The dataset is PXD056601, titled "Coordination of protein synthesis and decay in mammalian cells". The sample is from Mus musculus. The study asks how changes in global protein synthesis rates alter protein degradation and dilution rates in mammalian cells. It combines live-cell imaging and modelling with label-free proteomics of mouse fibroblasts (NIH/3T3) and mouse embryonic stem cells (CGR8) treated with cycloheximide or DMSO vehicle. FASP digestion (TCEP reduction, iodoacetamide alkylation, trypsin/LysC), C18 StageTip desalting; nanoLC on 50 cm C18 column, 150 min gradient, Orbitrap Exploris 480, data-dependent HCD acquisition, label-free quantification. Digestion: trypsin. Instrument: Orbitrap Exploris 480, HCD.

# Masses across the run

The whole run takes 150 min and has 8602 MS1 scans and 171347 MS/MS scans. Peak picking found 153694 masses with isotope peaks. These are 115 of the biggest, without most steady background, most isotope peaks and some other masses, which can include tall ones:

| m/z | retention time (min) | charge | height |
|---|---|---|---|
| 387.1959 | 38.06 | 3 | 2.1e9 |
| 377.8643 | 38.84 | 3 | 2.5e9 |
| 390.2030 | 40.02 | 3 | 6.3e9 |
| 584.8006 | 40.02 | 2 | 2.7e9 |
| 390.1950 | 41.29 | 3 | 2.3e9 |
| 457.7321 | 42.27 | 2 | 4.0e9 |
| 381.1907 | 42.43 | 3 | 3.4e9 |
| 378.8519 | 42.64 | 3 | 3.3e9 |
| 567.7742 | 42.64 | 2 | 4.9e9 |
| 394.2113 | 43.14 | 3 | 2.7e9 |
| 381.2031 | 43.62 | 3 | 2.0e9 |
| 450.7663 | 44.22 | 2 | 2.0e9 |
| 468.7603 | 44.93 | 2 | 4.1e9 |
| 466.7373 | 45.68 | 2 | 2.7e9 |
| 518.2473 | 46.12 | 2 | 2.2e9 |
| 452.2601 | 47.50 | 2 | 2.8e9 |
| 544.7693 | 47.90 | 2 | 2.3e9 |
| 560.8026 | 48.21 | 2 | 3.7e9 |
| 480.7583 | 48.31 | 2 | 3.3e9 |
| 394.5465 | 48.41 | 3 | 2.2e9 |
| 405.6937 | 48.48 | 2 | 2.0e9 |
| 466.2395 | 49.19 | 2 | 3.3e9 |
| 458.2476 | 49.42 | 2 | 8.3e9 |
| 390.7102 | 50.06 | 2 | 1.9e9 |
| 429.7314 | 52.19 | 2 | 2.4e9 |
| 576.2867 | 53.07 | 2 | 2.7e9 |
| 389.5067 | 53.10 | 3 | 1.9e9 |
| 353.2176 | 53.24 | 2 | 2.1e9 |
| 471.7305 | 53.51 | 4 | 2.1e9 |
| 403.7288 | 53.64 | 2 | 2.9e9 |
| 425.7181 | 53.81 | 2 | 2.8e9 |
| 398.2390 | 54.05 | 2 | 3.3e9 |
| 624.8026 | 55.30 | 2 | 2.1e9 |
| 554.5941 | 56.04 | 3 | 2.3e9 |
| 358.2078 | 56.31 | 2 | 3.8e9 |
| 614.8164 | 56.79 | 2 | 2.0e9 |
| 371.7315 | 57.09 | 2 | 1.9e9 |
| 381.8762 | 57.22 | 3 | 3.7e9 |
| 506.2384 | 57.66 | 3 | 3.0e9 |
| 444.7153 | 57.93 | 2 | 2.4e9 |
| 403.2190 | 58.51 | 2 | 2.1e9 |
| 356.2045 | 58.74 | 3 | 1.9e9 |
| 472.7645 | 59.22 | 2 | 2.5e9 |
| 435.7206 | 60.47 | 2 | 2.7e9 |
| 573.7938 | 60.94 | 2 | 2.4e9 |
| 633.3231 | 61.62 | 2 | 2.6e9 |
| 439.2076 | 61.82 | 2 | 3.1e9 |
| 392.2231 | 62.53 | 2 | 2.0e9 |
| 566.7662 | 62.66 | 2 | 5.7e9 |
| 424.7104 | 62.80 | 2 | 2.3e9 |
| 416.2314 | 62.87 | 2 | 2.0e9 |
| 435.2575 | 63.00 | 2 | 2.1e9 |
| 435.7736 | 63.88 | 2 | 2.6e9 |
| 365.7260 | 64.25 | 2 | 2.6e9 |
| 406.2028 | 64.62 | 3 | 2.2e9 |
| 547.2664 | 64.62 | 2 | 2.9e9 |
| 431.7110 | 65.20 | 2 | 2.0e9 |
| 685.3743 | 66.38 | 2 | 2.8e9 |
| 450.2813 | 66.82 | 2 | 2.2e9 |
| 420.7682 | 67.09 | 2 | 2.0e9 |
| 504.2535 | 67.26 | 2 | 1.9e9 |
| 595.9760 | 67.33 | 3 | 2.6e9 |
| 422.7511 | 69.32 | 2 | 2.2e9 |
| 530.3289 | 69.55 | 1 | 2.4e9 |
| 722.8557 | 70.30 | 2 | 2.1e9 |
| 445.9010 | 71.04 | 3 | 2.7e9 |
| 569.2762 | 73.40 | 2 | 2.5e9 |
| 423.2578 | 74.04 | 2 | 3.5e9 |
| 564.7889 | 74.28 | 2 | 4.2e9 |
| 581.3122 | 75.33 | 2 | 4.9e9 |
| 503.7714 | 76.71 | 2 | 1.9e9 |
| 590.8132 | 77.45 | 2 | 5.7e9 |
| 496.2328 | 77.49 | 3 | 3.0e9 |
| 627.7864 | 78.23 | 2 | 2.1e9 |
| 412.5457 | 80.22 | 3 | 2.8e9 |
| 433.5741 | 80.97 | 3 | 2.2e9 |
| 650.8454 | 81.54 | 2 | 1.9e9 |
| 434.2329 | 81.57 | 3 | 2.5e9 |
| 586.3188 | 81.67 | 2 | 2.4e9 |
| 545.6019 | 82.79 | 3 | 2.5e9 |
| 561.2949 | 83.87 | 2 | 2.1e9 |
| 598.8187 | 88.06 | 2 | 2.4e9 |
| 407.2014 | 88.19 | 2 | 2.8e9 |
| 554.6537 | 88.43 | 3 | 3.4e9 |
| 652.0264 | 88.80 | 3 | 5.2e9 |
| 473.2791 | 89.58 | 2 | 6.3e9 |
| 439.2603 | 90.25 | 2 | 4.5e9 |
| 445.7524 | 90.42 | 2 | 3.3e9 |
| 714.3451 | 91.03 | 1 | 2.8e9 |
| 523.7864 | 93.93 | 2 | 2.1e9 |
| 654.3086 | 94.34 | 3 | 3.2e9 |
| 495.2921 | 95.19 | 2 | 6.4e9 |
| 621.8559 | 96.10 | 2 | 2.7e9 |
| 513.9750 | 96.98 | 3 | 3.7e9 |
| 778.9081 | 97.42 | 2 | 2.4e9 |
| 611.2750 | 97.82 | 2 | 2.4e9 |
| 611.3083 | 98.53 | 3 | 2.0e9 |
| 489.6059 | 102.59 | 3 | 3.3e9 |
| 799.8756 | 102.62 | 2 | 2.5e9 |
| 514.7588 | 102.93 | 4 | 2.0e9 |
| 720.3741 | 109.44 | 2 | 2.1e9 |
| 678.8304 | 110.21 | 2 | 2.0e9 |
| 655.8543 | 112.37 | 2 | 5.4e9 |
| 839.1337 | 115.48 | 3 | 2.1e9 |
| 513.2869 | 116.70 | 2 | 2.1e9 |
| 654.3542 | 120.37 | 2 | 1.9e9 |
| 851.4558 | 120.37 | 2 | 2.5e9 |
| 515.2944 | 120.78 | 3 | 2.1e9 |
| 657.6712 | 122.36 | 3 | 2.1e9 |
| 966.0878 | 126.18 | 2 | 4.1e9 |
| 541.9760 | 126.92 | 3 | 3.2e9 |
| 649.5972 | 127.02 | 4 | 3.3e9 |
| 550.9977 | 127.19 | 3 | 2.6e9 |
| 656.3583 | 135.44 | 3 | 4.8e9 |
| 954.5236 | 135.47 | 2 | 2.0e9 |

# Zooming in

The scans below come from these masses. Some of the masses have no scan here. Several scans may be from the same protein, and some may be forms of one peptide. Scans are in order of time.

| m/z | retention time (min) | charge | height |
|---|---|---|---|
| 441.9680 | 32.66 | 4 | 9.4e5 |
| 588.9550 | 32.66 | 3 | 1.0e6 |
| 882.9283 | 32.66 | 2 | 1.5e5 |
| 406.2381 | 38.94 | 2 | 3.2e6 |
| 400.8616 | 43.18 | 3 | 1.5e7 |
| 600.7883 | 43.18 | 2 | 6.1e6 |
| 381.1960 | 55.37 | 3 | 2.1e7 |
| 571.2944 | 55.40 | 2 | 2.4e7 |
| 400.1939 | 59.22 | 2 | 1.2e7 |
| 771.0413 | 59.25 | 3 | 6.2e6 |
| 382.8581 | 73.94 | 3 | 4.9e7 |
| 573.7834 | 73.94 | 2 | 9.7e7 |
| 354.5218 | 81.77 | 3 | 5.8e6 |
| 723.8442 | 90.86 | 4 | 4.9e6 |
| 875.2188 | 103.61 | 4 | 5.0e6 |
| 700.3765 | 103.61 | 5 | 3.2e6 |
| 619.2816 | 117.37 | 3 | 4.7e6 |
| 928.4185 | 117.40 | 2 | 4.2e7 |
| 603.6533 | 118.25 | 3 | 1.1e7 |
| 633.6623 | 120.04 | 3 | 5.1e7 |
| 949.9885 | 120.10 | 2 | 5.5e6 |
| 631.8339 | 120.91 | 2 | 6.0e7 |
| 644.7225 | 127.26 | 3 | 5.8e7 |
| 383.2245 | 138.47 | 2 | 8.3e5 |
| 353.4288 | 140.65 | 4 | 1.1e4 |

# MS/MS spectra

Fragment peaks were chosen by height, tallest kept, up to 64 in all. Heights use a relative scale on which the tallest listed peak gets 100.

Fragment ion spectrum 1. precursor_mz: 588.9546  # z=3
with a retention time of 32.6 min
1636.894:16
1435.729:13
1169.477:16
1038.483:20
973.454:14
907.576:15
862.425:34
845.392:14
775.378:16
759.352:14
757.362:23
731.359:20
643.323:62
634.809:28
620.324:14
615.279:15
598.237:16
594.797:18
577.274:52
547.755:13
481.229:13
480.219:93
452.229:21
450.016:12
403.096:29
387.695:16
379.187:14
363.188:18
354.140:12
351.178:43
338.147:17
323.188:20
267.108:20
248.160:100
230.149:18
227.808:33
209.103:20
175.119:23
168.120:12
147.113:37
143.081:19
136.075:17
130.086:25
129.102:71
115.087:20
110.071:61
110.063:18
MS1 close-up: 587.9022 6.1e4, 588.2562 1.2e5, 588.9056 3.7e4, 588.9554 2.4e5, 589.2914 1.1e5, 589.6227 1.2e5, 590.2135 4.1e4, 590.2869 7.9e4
Labelled peaks: 147.113 -> y1 | 248.160 -> y2 | 363.188 -> y3 | 620.324 -> y5 | 862.425 -> y7 | 594.797 -> y10(2+) | 643.323 -> y11(2+) | 143.081 -> b2 | 351.178 -> b4 | 480.219 -> b5 | 577.274 -> b6 | 775.378 -> b8 | 759.352 -> b14(2+) | 129.102 -> y1-H2O | 130.086 -> y1-NH3 | 230.149 -> y2-H2O | 731.359 -> y6-NH3 | 973.454 -> y8-NH3 | 634.809 -> y11-NH3(2+) | 757.362 -> b8-H2O | 379.187 -> b8-H2O(2+) | 115.087 -> a2 | 452.229 -> a5 | 209.103 -> internal AH | 267.108 -> internal HE | 338.147 -> internal AHE | 110.071 -> immonium H
Peptide call: AAAHEPPTQNQEKDTK - 0.99
Source protein: Threonine--tRNA ligase 2, cytoplasmic (Tars3, Q8BLY2)

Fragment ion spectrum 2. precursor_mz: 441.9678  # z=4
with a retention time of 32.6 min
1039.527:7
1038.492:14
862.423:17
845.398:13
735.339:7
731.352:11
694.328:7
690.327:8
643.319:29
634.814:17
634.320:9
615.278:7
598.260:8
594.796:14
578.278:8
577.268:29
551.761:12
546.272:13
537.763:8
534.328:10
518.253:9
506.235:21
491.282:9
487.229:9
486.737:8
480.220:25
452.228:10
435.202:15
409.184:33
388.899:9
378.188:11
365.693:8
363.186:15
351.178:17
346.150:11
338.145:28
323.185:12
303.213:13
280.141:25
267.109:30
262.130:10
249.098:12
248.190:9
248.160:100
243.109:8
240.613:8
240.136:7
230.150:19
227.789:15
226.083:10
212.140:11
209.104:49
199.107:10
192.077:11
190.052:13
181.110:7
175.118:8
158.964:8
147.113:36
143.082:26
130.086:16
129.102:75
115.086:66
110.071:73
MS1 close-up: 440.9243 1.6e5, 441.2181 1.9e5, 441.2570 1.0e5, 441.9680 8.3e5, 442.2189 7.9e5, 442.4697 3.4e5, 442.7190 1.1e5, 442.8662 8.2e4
The same neutral mass as scan 1, at another charge and at about the same time. Shared peaks include that scan's b5, b6, y1, y2, y3, y7, y10(2+) and y11(2+).
Labelled peaks: 147.113 -> y1 | 248.160 -> y2 | 363.186 -> y3 | 491.282 -> y4 | 862.423 -> y7 | 546.272 -> y9(2+) | 594.796 -> y10(2+) | 643.319 -> y11(2+) | 143.082 -> b2 | 351.178 -> b4 | 480.220 -> b5 | 240.613 -> b5(2+) | 577.268 -> b6 | 129.102 -> y1-H2O | 130.086 -> y1-NH3 | 230.150 -> y2-H2O | 731.352 -> y6-NH3 | 365.693 -> y6-H2O(2+) | 845.398 -> y7-NH3 | 486.737 -> y8-H2O(2+) | 487.229 -> y8-NH3(2+) | 537.763 -> y9-NH3(2+) | 634.320 -> y11-H2O(2+) | 634.814 -> y11-NH3(2+) | 115.086 -> a2 | 323.185 -> a4 | 452.228 -> a5 | 181.110 -> internal AH-CO | 199.107 -> internal PT | 209.104 -> internal AH | 243.109 -> internal QN | 249.098 -> internal HE-H2O | 267.109 -> internal HE | 280.141 -> internal AAH | 338.145 -> internal AHE | 409.184 -> internal AAHE | 435.202 -> internal AHEP | 110.071 -> immonium H
Peptide call: AAAHEPPTQNQEKDTK - 0.99
Source protein: Threonine--tRNA ligase 2, cytoplasmic (Tars3, Q8BLY2)

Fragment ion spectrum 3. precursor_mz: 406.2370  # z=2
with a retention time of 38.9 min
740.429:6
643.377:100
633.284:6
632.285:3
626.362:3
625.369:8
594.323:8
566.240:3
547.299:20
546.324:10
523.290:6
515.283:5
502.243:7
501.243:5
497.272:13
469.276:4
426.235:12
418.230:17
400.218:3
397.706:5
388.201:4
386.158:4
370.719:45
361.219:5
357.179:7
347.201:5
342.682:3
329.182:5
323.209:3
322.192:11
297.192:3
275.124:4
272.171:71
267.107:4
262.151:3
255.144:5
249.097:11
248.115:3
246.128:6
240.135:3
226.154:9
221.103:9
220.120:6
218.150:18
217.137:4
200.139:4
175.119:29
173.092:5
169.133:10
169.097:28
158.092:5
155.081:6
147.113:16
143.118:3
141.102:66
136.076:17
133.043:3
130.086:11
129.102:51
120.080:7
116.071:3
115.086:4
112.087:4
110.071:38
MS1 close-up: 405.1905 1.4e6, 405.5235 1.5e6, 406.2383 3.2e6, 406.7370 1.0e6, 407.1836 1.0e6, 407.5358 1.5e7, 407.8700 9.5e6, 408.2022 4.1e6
Labelled peaks: 147.113 -> y1 | 218.150 -> y2 | 200.139 -> b2 | 329.182 -> b3 | 400.218 -> b4 | 497.272 -> b5 | 594.323 -> b6 | 129.102 -> y1-H2O | 130.086 -> y1-NH3 | 297.192 -> y3-H2O | 240.135 -> b5-H2O(2+) | 469.276 -> a5
Peptide call: KAEAPPAK - 0.85
Source protein: Titin (Ttn, A2ASS6)

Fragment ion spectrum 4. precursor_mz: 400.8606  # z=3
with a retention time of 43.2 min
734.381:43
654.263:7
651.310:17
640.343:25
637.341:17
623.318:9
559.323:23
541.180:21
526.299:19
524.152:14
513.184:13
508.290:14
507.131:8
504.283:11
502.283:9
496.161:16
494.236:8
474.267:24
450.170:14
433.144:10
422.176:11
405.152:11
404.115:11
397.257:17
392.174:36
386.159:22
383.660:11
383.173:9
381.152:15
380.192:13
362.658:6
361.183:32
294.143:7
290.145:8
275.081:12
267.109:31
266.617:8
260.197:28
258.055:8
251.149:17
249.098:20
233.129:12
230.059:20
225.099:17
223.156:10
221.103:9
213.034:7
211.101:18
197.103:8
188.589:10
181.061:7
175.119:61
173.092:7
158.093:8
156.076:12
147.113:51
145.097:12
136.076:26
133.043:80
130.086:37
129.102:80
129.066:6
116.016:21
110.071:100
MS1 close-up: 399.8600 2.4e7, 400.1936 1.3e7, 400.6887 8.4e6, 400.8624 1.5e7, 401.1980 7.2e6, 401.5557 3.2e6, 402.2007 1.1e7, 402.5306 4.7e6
Labelled peaks: 175.119 -> y1 | 290.145 -> y2 | 361.183 -> y3 | 474.267 -> y4 | 734.381 -> y6 | 158.093 -> y1-NH3 | 225.099 -> b2-H2O | 450.170 -> b4-NH3 | 110.071 -> immonium H | 136.076 -> immonium Y
Peptide call: QNSHPYLADR - 0.90
Source protein: RNA-binding protein 7 (Rbm7, Q9CQT2)

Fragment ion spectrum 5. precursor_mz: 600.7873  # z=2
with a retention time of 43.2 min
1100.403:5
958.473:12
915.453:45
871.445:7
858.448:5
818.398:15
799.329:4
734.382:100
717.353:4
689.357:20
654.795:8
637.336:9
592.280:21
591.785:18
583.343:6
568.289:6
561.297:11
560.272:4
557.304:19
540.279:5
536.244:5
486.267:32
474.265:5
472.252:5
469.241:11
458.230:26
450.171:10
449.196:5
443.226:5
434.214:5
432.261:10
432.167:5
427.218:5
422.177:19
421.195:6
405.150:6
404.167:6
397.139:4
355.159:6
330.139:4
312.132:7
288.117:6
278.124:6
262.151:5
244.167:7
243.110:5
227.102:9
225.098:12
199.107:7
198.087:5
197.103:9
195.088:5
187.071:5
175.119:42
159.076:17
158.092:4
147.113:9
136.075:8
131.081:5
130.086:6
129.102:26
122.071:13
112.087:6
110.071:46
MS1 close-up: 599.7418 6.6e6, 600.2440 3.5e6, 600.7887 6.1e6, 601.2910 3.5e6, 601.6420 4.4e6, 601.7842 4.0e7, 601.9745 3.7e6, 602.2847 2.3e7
The same neutral mass as scan 4, in a different charge state and at about the same time. Shared peaks include scan 4's y1, y4 and y6.
Labelled peaks: 175.119 -> y1 | 474.265 -> y4 | 637.336 -> y5 | 734.382 -> y6 | 871.445 -> y7 | 958.473 -> y8 | 243.110 -> b2 | 330.139 -> b3 | 158.092 -> y1-NH3 | 717.353 -> y6-NH3 | 427.218 -> y7-H2O(2+) | 225.098 -> b2-H2O | 312.132 -> b3-H2O | 449.196 -> b4-H2O | 450.171 -> b4-NH3 | 355.159 -> b6-H2O(2+) | 591.785 -> precursor-H2O(2+) | 592.280 -> precursor-NH3(2+) | 187.071 -> internal AD | 560.272 -> internal PYLAD | 110.071 -> immonium H | 112.087 -> immonium R-NH3 | 136.075 -> immonium Y
Peptide call: QNSHPYLADR - 0.90
Source protein: RNA-binding protein 7 (Rbm7, Q9CQT2)
Probably co-isolated: TGEPEQEAVSR, charge 2, m/z 601.78; its peaks: 159.076 -> b2 | 262.151 -> y2 | 288.117 -> b3 | 561.297 -> y5 | 689.357 -> y6 | 818.398 -> y7 | 915.453 -> y8

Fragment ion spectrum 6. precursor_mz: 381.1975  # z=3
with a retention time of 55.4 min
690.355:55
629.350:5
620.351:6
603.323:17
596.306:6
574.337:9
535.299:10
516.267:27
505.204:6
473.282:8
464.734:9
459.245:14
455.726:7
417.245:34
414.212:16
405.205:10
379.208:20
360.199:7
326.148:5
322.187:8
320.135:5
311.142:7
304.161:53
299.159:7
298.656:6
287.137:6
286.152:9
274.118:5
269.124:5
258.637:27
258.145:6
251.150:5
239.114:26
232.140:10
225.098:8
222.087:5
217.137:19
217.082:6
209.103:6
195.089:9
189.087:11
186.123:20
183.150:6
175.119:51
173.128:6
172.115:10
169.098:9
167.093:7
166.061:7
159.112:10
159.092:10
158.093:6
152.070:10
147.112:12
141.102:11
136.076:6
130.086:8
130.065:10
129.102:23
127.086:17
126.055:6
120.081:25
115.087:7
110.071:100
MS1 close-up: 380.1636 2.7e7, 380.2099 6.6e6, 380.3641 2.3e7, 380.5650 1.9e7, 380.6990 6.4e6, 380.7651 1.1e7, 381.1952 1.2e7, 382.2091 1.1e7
Labelled peaks: 175.119 -> y1 | 304.161 -> y2 | 417.245 -> y3 | 603.323 -> y4 | 690.355 -> y5 | 414.212 -> y6(2+) | 464.734 -> y7(2+) | 158.093 -> y1-NH3 | 286.152 -> y2-H2O | 287.137 -> y2-NH3 | 405.205 -> y6-H2O(2+) | 455.726 -> y7-H2O(2+) | 186.123 -> a2 | 225.098 -> internal HS | 239.114 -> internal TH | 274.118 -> internal SW | 326.148 -> internal THS | 110.071 -> immonium H | 159.092 -> immonium W
Peptide call: NVTHSWIER - 0.99
Source protein: La-related protein 7 (Larp7, Q05CL8)

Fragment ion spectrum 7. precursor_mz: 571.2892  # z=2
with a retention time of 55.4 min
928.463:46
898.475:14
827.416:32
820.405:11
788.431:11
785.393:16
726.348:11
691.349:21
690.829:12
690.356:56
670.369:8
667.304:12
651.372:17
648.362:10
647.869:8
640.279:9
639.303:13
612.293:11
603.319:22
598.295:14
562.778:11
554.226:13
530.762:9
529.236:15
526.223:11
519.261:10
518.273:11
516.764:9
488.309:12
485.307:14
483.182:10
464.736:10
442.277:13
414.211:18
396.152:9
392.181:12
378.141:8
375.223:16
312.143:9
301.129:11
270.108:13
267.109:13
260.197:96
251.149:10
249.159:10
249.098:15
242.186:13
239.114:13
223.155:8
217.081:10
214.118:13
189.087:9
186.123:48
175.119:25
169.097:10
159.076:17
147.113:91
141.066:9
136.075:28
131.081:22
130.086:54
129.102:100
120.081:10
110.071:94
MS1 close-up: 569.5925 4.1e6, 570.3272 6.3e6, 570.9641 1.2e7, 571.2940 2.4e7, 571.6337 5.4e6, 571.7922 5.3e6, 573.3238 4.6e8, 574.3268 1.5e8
Same neutral mass as scan 6, in a different charge state and at about the same time. Recurring here: scan 6's y1, y4, y5, y6(2+) and y7(2+).
Labelled peaks: 175.119 -> y1 | 603.319 -> y4 | 690.356 -> y5 | 827.416 -> y6 | 414.211 -> y6(2+) | 928.463 -> y7 | 464.736 -> y7(2+) | 214.118 -> b2 | 820.405 -> b7-H2O | 186.123 -> a2 | 562.778 -> precursor-NH3(2+) | 110.071 -> immonium H
Peptide call: NVTHSWIER - 0.99
Source protein: La-related protein 7 (Larp7, Q05CL8)
Probably co-isolated: ASEEHLKQHYIDLK, charge 3, m/z 570.96; its peaks: 147.113 -> y1 | 159.076 -> b2 | 260.197 -> y2 | 375.223 -> y3 | 488.309 -> y4 | 651.372 -> y5 | 667.304 -> b6 | 788.431 -> y6

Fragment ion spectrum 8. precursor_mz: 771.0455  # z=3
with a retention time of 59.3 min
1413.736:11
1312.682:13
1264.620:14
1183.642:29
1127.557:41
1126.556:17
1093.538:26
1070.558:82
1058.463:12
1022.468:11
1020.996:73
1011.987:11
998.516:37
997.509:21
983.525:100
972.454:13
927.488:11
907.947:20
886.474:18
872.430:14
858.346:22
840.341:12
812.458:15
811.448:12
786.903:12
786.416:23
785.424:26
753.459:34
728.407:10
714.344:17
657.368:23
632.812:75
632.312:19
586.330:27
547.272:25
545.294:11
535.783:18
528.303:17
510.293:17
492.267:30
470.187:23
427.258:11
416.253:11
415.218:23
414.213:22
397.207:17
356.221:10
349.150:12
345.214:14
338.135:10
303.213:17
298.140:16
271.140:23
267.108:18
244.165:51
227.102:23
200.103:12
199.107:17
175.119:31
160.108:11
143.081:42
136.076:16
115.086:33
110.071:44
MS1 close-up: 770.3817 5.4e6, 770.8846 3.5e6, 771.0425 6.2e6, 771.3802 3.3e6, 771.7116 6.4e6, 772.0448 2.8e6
Labelled peaks: 175.119 -> y1 | 303.213 -> y2 | 586.330 -> y5 | 657.368 -> y6 | 728.407 -> y7 | 785.424 -> y8 | 886.474 -> y9 | 983.525 -> y10 | 492.267 -> y10(2+) | 1070.558 -> y11 | 535.783 -> y11(2+) | 1183.642 -> y12 | 1312.682 -> y13 | 1413.736 -> y14 | 872.430 -> y18(2+) | 907.947 -> y19(2+) | 1020.996 -> y21(2+) | 143.081 -> b2 | 271.140 -> b3 | 1011.987 -> y21-H2O(2+) | 115.086 -> a2 | 199.107 -> internal PT | 200.103 -> internal AQ | 227.102 -> internal PE | 298.140 -> internal PEA | 470.187 -> internal PEAGD
Peptide call: AAQPEAGDGTTEISPTGAAGPEKR - 0.99
Source protein: a variant or close relative of Ribosome biogenesis protein NOP53 (Nop53, Q8BK35)
Probably co-isolated: LYHEADKTYMLR, charge 2, m/z 770.38; its peaks: 414.213 -> b3 | 811.448 -> y6 | 997.509 -> y8 | 1126.556 -> y9

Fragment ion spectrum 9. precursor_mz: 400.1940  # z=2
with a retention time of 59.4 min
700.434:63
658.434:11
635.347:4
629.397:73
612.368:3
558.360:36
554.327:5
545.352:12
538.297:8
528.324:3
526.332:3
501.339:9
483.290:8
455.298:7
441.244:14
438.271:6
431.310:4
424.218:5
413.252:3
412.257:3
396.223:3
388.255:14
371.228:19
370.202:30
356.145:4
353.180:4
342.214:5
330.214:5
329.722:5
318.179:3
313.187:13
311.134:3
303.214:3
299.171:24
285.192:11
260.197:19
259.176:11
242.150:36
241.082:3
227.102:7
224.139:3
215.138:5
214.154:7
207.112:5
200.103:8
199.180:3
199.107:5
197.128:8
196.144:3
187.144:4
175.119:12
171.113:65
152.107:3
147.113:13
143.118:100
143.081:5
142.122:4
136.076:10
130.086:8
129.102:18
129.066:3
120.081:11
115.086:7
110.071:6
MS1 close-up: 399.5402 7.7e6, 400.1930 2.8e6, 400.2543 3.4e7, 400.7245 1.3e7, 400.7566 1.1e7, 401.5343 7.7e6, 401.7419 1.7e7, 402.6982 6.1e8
Labelled peaks: 147.113 -> y1 | 412.257 -> y4 | 129.102 -> y1-H2O | 130.086 -> y1-NH3 | 241.082 -> b2-H2O
Peptide call: EEEPPAK - 0.85
Source protein: Titin (Ttn, A2ASS6) (or a close relative)
Probably co-isolated: VAAGLQIK, charge 2, m/z 400.25; its peaks: 171.113 -> b2 | 242.150 -> b3 | 260.197 -> y2 | 299.171 -> b4 | 388.255 -> y3 | 501.339 -> y4 | 558.360 -> y5 | 629.397 -> y6 | 700.434 -> y7

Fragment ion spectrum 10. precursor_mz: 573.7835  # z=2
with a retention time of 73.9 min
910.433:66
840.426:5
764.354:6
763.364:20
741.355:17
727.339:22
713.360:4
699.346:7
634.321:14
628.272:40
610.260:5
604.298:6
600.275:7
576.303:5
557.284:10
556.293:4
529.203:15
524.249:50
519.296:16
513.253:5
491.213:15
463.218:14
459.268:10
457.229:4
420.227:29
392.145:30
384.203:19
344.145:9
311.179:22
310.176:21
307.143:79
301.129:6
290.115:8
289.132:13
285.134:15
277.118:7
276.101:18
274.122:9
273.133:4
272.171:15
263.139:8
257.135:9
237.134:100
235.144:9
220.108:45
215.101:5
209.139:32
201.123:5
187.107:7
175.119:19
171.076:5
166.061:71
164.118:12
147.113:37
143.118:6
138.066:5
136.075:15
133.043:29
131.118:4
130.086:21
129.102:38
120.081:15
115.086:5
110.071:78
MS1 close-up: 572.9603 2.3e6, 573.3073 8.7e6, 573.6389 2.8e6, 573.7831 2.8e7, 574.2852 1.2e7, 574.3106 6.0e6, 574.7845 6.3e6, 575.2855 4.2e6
Labelled peaks: 147.113 -> y1 | 307.143 -> y2 | 420.227 -> y3 | 519.296 -> y4 | 634.321 -> y5 | 763.364 -> y6 | 910.433 -> y7 | 524.249 -> y8(2+) | 237.134 -> b2 | 384.203 -> b3 | 628.272 -> b5 | 727.339 -> b6 | 840.426 -> b7 | 129.102 -> y1-H2O | 130.086 -> y1-NH3 | 289.132 -> y2-H2O | 290.115 -> y2-NH3 | 610.260 -> b5-H2O | 209.139 -> a2 | 600.275 -> a5 | 699.346 -> a6 | 187.107 -> internal DV-CO | 215.101 -> internal DV | 274.122 -> internal LC(cam) | 277.118 -> internal FE | 285.134 -> internal HF | 344.145 -> internal EDV | 392.145 -> internal FED | 457.229 -> internal EDVL | 491.213 -> internal FEDV | 529.203 -> internal HFED | 110.071 -> immonium H | 120.081 -> immonium F | 133.043 -> immonium C(cam)
Peptide call: VHFEDVLC(cam)K - 0.99
Source protein: Protein Niban 2 (Niban2, Q8R1F1)

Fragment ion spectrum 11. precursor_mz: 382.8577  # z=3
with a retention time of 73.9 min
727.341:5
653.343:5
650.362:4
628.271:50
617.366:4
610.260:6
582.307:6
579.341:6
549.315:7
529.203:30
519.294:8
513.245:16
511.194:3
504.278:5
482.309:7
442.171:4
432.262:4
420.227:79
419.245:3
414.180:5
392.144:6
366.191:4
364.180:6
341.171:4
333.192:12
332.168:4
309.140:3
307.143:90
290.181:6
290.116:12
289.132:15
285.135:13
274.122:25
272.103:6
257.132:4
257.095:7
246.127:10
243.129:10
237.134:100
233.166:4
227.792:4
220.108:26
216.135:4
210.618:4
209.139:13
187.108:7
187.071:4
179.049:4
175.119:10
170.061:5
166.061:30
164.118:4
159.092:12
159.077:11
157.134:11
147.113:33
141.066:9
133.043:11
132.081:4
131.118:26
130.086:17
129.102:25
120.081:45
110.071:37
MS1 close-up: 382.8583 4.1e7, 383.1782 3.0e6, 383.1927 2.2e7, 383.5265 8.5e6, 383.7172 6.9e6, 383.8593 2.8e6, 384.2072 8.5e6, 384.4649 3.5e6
The same neutral mass as scan 10, in a different charge state and at about the same time. Shared peaks include that scan's b2, b5, b6, y1, y2, y3 and y4.
Labelled peaks: 147.113 -> y1 | 307.143 -> y2 | 420.227 -> y3 | 210.618 -> y3(2+) | 519.294 -> y4 | 237.134 -> b2 | 513.245 -> b4 | 628.271 -> b5 | 727.341 -> b6 | 129.102 -> y1-H2O | 130.086 -> y1-NH3 | 289.132 -> y2-H2O | 290.116 -> y2-NH3 | 366.191 -> b3-H2O | 610.260 -> b5-H2O | 209.139 -> a2 | 246.127 -> internal LC(cam)-CO | 274.122 -> internal LC(cam) | 285.135 -> internal HF | 392.144 -> internal FED | 529.203 -> internal HFED | 110.071 -> immonium H | 120.081 -> immonium F | 133.043 -> immonium C(cam)
Peptide call: VHFEDVLC(cam)K - 0.99
Source protein: Protein Niban 2 (Niban2, Q8R1F1)

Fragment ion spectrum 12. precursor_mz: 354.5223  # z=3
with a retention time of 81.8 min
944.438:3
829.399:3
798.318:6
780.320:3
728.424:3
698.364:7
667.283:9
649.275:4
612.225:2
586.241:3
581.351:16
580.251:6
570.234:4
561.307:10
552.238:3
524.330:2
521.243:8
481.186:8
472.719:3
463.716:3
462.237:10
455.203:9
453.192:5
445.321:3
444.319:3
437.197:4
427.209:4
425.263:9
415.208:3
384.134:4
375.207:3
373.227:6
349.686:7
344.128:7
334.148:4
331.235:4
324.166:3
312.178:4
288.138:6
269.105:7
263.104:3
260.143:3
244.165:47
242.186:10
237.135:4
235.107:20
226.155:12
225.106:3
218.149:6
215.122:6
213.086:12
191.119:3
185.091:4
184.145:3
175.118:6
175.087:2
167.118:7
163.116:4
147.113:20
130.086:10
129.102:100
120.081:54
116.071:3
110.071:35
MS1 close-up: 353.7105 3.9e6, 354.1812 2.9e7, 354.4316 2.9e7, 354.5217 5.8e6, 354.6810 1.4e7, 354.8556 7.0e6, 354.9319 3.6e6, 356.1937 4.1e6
Labelled peaks: 175.118 -> y1 | 312.178 -> y2 | 425.263 -> y3 | 524.330 -> y4 | 581.351 -> y5 | 728.424 -> y6 | 191.119 -> a2 | 110.071 -> immonium H | 120.081 -> immonium F
Peptide call: FADFGVLHR - 0.99
Source protein: Threonine--tRNA ligase 2, cytoplasmic (Tars3, Q8BLY2)
Probably co-isolated: LKMPDMHVSMPK, charge 4, m/z 354.18; its peaks: 147.113 -> y1 | 242.186 -> b2 | 244.165 -> y2 | 373.227 -> b3 | 375.207 -> y3 | 462.237 -> y4 | 561.307 -> y5 | 698.364 -> y6 | 944.438 -> y8

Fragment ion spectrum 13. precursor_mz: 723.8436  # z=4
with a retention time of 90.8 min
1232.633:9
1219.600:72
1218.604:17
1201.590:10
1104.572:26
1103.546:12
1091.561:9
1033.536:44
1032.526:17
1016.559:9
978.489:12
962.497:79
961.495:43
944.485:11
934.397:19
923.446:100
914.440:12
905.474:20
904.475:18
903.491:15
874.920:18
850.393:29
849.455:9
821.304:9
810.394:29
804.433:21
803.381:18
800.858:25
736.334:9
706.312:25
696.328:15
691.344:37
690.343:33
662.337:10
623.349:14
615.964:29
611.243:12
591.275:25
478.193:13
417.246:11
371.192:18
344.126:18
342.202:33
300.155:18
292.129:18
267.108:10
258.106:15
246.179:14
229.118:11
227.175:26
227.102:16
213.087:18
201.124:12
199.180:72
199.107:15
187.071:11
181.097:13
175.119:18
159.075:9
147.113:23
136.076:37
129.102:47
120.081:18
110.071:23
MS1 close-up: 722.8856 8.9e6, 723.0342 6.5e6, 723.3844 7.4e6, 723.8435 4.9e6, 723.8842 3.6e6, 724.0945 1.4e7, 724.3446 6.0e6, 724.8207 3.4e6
Labelled peaks: 147.113 -> y1 | 246.179 -> y2 | 623.349 -> y10(2+) | 810.394 -> y14(2+) | 874.920 -> y15(2+) | 923.446 -> y16(2+) | 615.964 -> y16(3+) | 292.129 -> b2 | 478.193 -> b4 | 591.275 -> b5 | 934.397 -> b8 | 129.102 -> y1-H2O | 914.440 -> y16-H2O(2+) | 300.155 -> internal ADI | 344.126 -> internal PDM | 136.076 -> immonium Y
Peptide call: YQADIPDMLPEGDSDEREQSKLEVK - 0.90
Source protein: Metastasis-associated protein MTA3 (Mta3, Q3UII8)
Probably co-isolated: LIDAAGTLGTDELR, charge 2, m/z 722.89; its peaks: 175.119 -> y1 | 227.175 -> b2 | 342.202 -> b3 | 417.246 -> y3 | 690.343 -> y6 | 904.475 -> y8 | 961.495 -> y9 | 1032.526 -> y10

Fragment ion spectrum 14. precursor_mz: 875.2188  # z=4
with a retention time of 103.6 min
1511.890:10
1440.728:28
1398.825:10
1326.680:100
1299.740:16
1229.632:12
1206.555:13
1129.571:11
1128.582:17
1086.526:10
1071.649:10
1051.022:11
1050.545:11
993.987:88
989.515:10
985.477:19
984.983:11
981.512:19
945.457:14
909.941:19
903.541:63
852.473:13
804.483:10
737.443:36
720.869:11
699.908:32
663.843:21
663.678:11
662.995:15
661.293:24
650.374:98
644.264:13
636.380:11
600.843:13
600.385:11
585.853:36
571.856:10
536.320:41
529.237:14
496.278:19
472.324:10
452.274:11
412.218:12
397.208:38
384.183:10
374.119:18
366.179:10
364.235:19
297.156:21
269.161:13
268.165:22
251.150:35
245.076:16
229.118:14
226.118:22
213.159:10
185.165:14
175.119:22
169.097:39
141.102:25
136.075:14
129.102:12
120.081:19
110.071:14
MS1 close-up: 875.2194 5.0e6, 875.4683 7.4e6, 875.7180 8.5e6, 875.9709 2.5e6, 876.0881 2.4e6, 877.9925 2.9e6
Labelled peaks: 175.119 -> y1 | 472.324 -> y4 | 600.385 -> y5 | 737.443 -> y6 | 852.473 -> y7 | 981.512 -> y8 | 1128.582 -> y9 | 1229.632 -> y10 | 1326.680 -> y11 | 663.843 -> y11(2+) | 1440.728 -> y12 | 720.869 -> y12(2+) | 909.941 -> y16(2+) | 945.457 -> y17(2+) | 993.987 -> y18(2+) | 662.995 -> y18(3+) | 251.150 -> b2 | 364.235 -> b3 | 903.541 -> b8 | 452.274 -> b8(2+) | 536.320 -> b10(2+) | 585.853 -> b11(2+) | 1299.740 -> b12 | 650.374 -> b12(2+) | 1398.825 -> b13 | 699.908 -> b13(2+) | 1511.890 -> b14 | 984.983 -> y18-H2O(2+) | 985.477 -> y18-NH3(2+) | 141.102 -> internal PA-CO | 169.097 -> internal PA | 185.165 -> internal VI-CO | 213.159 -> internal VI | 226.118 -> internal PAG | 229.118 -> internal VE | 245.076 -> internal ED | 268.165 -> internal VPA | 297.156 -> internal PAGA | 397.208 -> internal PAVE | 412.218 -> internal PSQV | 496.278 -> internal PAVEV | 110.071 -> immonium H | 120.081 -> immonium F | 136.075 -> immonium Y
Peptide call: LHIKPSQVPAVEVIPAGASYNPTFEDHQALLR - 0.99
Source protein: Ribosome biogenesis protein NOP53 (Nop53, Q8BK35)

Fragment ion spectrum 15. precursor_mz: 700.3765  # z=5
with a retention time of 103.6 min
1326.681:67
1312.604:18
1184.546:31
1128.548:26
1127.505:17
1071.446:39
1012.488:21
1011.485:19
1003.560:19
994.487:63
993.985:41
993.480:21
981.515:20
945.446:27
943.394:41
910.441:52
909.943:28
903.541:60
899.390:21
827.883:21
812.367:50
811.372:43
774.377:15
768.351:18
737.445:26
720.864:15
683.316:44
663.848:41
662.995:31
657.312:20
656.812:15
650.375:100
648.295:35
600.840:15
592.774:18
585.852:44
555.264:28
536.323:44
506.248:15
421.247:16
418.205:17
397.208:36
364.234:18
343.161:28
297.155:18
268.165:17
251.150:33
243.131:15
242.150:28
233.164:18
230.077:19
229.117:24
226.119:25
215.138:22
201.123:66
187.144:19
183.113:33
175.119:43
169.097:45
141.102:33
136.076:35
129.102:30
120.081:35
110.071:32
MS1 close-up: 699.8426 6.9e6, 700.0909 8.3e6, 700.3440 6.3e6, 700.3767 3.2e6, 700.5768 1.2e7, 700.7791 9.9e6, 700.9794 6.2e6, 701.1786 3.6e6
Same neutral mass as scan 14, in a different charge state and at about the same time. Recurring here: that scan's y6, y8, y11, y11(2+), y12(2+), y16(2+), y18(2+) and y18(3+).
Labelled peaks: 175.119 -> y1 | 737.445 -> y6 | 981.515 -> y8 | 1326.681 -> y11 | 663.848 -> y11(2+) | 720.864 -> y12(2+) | 909.943 -> y16(2+) | 993.985 -> y18(2+) | 662.995 -> y18(3+) | 251.150 -> b2 | 364.234 -> b3 | 903.541 -> b8 | 536.323 -> b10(2+) | 585.852 -> b11(2+) | 650.375 -> b12(2+) | 226.119 -> internal PAG | 268.165 -> internal VPA | 297.155 -> internal PAGA | 397.208 -> internal PAVE | 110.071 -> immonium H | 120.081 -> immonium F | 136.076 -> immonium Y | 910.441 -> y16(2+) iso1 | 994.487 -> y18(2+) iso1
Peptide call: LHIKPSQVPAVEVIPAGASYNPTFEDHQALLR - 0.90
Source protein: Ribosome biogenesis protein NOP53 (Nop53, Q8BK35)

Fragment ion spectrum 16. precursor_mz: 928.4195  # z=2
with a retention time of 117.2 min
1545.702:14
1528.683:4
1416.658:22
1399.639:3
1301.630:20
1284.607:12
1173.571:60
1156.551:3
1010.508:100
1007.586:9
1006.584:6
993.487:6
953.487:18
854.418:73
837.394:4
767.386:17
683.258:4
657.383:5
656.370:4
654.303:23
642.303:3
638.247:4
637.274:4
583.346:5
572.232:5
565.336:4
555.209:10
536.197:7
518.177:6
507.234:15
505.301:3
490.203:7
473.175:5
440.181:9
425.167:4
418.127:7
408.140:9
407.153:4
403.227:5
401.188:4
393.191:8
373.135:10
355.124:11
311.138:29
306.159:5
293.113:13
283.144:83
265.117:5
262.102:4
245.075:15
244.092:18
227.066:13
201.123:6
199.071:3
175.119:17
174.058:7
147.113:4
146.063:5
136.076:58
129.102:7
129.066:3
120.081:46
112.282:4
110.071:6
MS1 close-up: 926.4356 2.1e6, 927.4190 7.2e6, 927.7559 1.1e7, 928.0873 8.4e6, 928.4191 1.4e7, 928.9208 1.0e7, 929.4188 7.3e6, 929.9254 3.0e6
Labelled peaks: 175.119 -> y1 | 306.159 -> y2 | 393.191 -> y3 | 507.234 -> y4 | 654.303 -> y5 | 767.386 -> y6 | 854.418 -> y7 | 953.487 -> y8 | 1010.508 -> y9 | 1173.571 -> y10 | 1301.630 -> y11 | 1416.658 -> y12 | 1545.702 -> y13 | 311.138 -> b2 | 440.181 -> b3 | 555.209 -> b4 | 490.203 -> y4-NH3 | 637.274 -> y5-NH3 | 837.394 -> y7-NH3 | 993.487 -> y9-NH3 | 1156.551 -> y10-NH3 | 1284.607 -> y11-NH3 | 1399.639 -> y12-NH3 | 1528.683 -> y13-NH3 | 283.144 -> a2 | 201.123 -> internal SL | 227.066 -> internal ED-H2O | 244.092 -> internal DQ | 245.075 -> internal ED | 265.117 -> internal YE-CO | 293.113 -> internal YE | 355.124 -> internal EDQ-H2O | 373.135 -> internal EDQ | 407.153 -> internal DQY | 408.140 -> internal YED | 536.197 -> internal YEDQ | 120.081 -> immonium F | 136.076 -> immonium Y
Peptide call: FYEDQYGVSLFNSMR - 0.99
Source protein: Protein Niban 2 (Niban2, Q8R1F1)

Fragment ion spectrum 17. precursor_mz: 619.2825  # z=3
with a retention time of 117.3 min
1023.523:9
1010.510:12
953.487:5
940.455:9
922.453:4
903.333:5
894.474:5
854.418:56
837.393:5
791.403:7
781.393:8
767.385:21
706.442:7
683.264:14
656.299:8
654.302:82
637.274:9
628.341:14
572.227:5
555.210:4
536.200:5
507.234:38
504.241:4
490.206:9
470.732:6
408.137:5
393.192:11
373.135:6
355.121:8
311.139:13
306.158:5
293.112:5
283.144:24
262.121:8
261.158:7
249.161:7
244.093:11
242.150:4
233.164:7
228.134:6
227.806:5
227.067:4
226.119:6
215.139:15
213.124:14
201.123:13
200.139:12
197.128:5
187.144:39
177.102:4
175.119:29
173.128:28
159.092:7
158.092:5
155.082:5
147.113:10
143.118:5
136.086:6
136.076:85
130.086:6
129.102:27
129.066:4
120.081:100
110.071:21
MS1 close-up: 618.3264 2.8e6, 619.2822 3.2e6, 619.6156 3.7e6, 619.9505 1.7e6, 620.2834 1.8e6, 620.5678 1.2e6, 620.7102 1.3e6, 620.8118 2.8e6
Same neutral mass as scan 16, at another charge and at about the same time. Recurring here: that scan's y2, y3, y4, y5, y6, y7, y8 and y9.
Labelled peaks: 175.119 -> y1 | 306.158 -> y2 | 393.192 -> y3 | 507.234 -> y4 | 654.302 -> y5 | 767.385 -> y6 | 854.418 -> y7 | 953.487 -> y8 | 1010.510 -> y9 | 311.139 -> b2 | 555.210 -> b4 | 683.264 -> b5 | 158.092 -> y1-NH3 | 490.206 -> y4-NH3 | 637.274 -> y5-NH3 | 837.393 -> y7-NH3 | 283.144 -> a2 | 173.128 -> internal SL-CO | 201.123 -> internal SL | 233.164 -> internal LF-CO | 244.093 -> internal DQ | 261.158 -> internal LF | 262.121 -> internal FN | 293.112 -> internal YE | 373.135 -> internal EDQ | 408.137 -> internal YED | 536.200 -> internal YEDQ | 120.081 -> immonium F | 136.076 -> immonium Y
Peptide call: FYEDQYGVSLFNSMR - 0.99
Source protein: Protein Niban 2 (Niban2, Q8R1F1)

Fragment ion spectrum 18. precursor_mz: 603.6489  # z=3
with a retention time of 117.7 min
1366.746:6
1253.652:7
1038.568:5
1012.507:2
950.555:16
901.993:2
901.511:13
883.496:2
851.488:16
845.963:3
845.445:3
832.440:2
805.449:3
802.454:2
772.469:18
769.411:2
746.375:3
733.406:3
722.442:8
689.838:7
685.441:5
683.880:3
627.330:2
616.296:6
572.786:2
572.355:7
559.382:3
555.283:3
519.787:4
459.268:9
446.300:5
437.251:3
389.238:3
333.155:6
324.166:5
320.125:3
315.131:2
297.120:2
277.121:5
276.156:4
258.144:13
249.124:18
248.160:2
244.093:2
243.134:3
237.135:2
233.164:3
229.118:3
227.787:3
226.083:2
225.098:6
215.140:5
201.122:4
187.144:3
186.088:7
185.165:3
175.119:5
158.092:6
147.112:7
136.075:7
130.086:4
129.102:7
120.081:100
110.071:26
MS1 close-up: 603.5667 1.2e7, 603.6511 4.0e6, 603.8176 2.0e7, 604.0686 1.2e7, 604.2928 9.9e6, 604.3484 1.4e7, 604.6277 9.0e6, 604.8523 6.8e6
Labelled peaks: nothing assigned
Peptide call: none found

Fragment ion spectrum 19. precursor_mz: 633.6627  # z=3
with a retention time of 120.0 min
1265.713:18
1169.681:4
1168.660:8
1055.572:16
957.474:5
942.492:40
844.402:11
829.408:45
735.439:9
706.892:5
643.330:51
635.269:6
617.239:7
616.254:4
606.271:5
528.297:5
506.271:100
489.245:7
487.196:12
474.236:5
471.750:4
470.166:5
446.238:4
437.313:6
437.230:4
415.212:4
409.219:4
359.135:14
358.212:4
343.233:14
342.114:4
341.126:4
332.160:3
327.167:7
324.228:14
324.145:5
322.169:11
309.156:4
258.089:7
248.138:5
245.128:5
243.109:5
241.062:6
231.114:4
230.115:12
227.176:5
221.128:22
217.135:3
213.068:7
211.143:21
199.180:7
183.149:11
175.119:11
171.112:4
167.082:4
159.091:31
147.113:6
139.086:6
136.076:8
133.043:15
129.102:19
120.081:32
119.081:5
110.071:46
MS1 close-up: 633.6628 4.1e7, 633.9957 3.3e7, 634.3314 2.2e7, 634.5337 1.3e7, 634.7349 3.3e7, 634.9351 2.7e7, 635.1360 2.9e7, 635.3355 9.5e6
Labelled peaks: 175.119 -> y1 | 409.219 -> y3 | 506.271 -> y4 | 643.330 -> y5 | 322.169 -> y5(2+) | 829.408 -> y6 | 415.212 -> y6(2+) | 942.492 -> y7 | 471.750 -> y7(2+) | 1055.572 -> y8 | 528.297 -> y8(2+) | 1168.660 -> y9 | 1265.713 -> y10 | 706.892 -> y11(2+) | 258.089 -> b2 | 359.135 -> b3 | 487.196 -> b4 | 844.402 -> b7 | 489.245 -> y4-NH3 | 245.128 -> y4-NH3(2+) | 341.126 -> b3-H2O | 470.166 -> b4-NH3 | 616.254 -> b5-H2O | 617.239 -> b5-NH3 | 133.043 -> a1 | 183.149 -> internal PL-CO | 199.180 -> internal LI-CO | 211.143 -> internal PL | 227.176 -> internal LI | 309.156 -> internal PTQ-H2O | 324.145 -> internal WH | 324.228 -> internal PLI | 327.167 -> internal PTQ | 332.160 -> internal PYA | 358.212 -> internal FPL | 437.230 -> internal LWH | 437.313 -> internal PLIL | 474.236 -> internal PTQF | 110.071 -> immonium H | 120.081 -> immonium F | 136.076 -> immonium Y | 159.091 -> immonium W
Peptide call: C(cam)PTQFPLILWHPYAR - 0.99
Source protein: Protein Niban 2 (Niban2, Q8R1F1)

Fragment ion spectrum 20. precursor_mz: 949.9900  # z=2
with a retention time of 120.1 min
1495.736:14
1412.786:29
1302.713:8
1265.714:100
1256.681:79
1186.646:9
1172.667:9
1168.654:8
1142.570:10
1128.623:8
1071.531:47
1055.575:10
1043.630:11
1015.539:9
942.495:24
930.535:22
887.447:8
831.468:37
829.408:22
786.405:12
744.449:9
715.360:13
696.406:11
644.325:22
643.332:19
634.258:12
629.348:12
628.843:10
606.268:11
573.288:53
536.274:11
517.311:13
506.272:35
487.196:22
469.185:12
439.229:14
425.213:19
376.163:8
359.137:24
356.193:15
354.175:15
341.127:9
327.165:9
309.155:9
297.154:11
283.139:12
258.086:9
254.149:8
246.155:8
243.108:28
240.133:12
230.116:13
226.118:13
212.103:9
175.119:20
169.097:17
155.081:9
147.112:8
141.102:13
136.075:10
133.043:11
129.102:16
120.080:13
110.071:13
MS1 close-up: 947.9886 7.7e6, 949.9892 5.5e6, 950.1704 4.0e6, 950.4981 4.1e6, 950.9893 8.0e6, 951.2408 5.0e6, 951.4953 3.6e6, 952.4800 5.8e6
Same neutral mass as scan 19, in a different charge state and at about the same time. Shared peaks include that scan's y1, y4, y5, y6, y7, y8, y9 and y10.
Labelled peaks: 175.119 -> y1 | 246.155 -> y2 | 506.272 -> y4 | 643.332 -> y5 | 829.408 -> y6 | 942.495 -> y7 | 1055.575 -> y8 | 1168.654 -> y9 | 1265.714 -> y10 | 1412.786 -> y11 | 258.086 -> b2 | 359.137 -> b3 | 487.196 -> b4 | 634.258 -> b5 | 341.127 -> b3-H2O | 469.185 -> b4-H2O | 133.043 -> a1 | 606.268 -> a5 | 309.155 -> internal PTQ-H2O | 327.165 -> internal PTQ | 110.071 -> immonium H | 120.080 -> immonium F | 136.075 -> immonium Y
Peptide call: C(cam)PTQFPLILWHPYAR - 0.99
Source protein: Protein Niban 2 (Niban2, Q8R1F1)
Probably co-isolated: KGTITIQDTGIGMTQEELVSNLGTIAR, charge 3, m/z 949.50; its peaks: 517.311 -> y5 | 831.468 -> y8 | 930.535 -> y9 | 1015.539 -> b10 | 1128.623 -> b11 | 1172.667 -> y11

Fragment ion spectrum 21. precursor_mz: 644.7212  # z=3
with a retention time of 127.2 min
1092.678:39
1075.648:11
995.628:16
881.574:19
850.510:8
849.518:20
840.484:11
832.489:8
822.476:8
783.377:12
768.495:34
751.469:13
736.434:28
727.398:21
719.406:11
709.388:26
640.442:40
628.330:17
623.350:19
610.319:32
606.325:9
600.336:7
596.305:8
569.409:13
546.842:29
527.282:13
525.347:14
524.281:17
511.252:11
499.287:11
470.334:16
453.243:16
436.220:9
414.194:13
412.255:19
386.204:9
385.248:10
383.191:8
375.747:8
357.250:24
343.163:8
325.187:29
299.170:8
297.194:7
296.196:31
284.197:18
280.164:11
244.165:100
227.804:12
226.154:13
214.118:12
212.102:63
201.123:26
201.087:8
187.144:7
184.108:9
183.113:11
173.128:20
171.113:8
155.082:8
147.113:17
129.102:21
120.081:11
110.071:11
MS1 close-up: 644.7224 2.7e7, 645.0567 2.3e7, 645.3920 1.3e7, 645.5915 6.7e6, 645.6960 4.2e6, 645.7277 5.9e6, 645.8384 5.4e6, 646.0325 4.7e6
Labelled peaks: nothing assigned
Peptide call: unidentified
Some peaks fit a peptide that may have been co-isolated: VTIAQGGVLPNIQAVLLPK, charge 3, m/z 644.39; its peaks: 147.113 -> y1 | 201.123 -> b2 | 244.165 -> y2 | 357.250 -> y3 | 385.248 -> b4 | 470.334 -> y4 | 640.442 -> y6 | 768.495 -> y7 | 995.628 -> y9 | 1092.678 -> y10

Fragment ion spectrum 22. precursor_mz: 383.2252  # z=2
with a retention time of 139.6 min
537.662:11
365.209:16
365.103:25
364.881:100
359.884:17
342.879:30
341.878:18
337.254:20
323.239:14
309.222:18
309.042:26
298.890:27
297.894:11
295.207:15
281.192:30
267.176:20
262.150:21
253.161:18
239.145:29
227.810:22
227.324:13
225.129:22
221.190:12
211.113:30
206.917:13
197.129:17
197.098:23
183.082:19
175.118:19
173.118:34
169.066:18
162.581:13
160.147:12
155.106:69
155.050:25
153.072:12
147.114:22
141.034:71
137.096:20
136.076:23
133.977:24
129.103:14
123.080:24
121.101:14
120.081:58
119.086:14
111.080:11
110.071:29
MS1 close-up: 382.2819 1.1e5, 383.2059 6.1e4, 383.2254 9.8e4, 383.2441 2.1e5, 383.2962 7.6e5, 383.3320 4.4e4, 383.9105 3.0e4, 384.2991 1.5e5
Labelled peaks: nothing assigned
Peptide call: no confident match

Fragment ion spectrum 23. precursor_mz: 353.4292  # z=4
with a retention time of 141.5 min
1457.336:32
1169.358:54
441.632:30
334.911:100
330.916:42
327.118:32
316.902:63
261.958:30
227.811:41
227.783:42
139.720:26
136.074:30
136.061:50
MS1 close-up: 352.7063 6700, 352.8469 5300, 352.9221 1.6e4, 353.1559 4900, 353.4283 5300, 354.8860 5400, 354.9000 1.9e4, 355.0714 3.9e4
Labelled peaks: nothing assigned
Peptide call: NGVEIEMSEKFK - 0.60
Source protein: Titin (Ttn, A2ASS6), if the peptide is right

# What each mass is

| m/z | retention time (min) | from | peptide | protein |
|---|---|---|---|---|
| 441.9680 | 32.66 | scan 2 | AAAHEPPTQNQEKDTK | Tars3 |
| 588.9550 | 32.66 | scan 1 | AAAHEPPTQNQEKDTK | Tars3 |
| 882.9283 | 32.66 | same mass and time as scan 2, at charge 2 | AAAHEPPTQNQEKDTK | Tars3 |
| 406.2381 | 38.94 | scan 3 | KAEAPPAK | Ttn |
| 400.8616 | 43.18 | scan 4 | QNSHPYLADR | Rbm7 |
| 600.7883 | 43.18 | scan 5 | QNSHPYLADR | Rbm7 |
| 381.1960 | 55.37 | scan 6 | NVTHSWIER | Larp7 |
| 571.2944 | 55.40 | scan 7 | NVTHSWIER | Larp7 |
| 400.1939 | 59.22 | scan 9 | EEEPPAK | Ttn (or a close relative) |
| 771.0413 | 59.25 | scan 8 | AAQPEAGDGTTEISPTGAAGPEKR | a variant or close relative of Nop53 |
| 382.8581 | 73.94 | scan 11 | VHFEDVLC(cam)K | Niban2 |
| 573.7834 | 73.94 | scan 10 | VHFEDVLC(cam)K | Niban2 |
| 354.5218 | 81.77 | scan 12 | FADFGVLHR | Tars3 |
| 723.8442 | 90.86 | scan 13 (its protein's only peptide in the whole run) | YQADIPDMLPEGDSDEREQSKLEVK | Mta3 (rests on one peptide) |
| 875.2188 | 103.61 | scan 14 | LHIKPSQVPAVEVIPAGASYNPTFEDHQALLR | Nop53 |
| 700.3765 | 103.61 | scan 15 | LHIKPSQVPAVEVIPAGASYNPTFEDHQALLR | Nop53 |
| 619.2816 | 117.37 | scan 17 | FYEDQYGVSLFNSMR | Niban2 |
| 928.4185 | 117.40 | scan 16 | FYEDQYGVSLFNSMR | Niban2 |
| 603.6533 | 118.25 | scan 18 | unlabelled | - |
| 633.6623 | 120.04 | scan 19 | C(cam)PTQFPLILWHPYAR | Niban2 |
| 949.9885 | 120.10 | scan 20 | C(cam)PTQFPLILWHPYAR | Niban2 |
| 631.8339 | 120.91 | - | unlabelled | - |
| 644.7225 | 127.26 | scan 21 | unlabelled | - |
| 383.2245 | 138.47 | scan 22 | unlabelled | - |
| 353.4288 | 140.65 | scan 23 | NGVEIEMSEKFK (uncertain) | Ttn, if the peptide is right |

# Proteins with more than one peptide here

- Scans 1, 2 and 12: 2 peptides of Threonine--tRNA ligase 2, cytoplasmic (Tars3, Q8BLY2). These scans cover residues 86-101 and 501-509 of its 790 residues.
- Scans 3 and 9: 2 peptides of Titin (Ttn, A2ASS6). These scans cover residues 10558-10564 and 11222-11229 of its 35213 residues. 1 of the peptides could also come from a close relative. Scan 23 may belong here too.
- Scans 8, 14 and 15: 2 peptides of Ribosome biogenesis protein NOP53 (Nop53, Q8BK35) or of its close relatives.
- Scans 10, 11, 16, 17, 19 and 20: 3 peptides of Protein Niban 2 (Niban2, Q8R1F1). These scans cover residues 31-45, 154-168 and 285-293 of its 749 residues.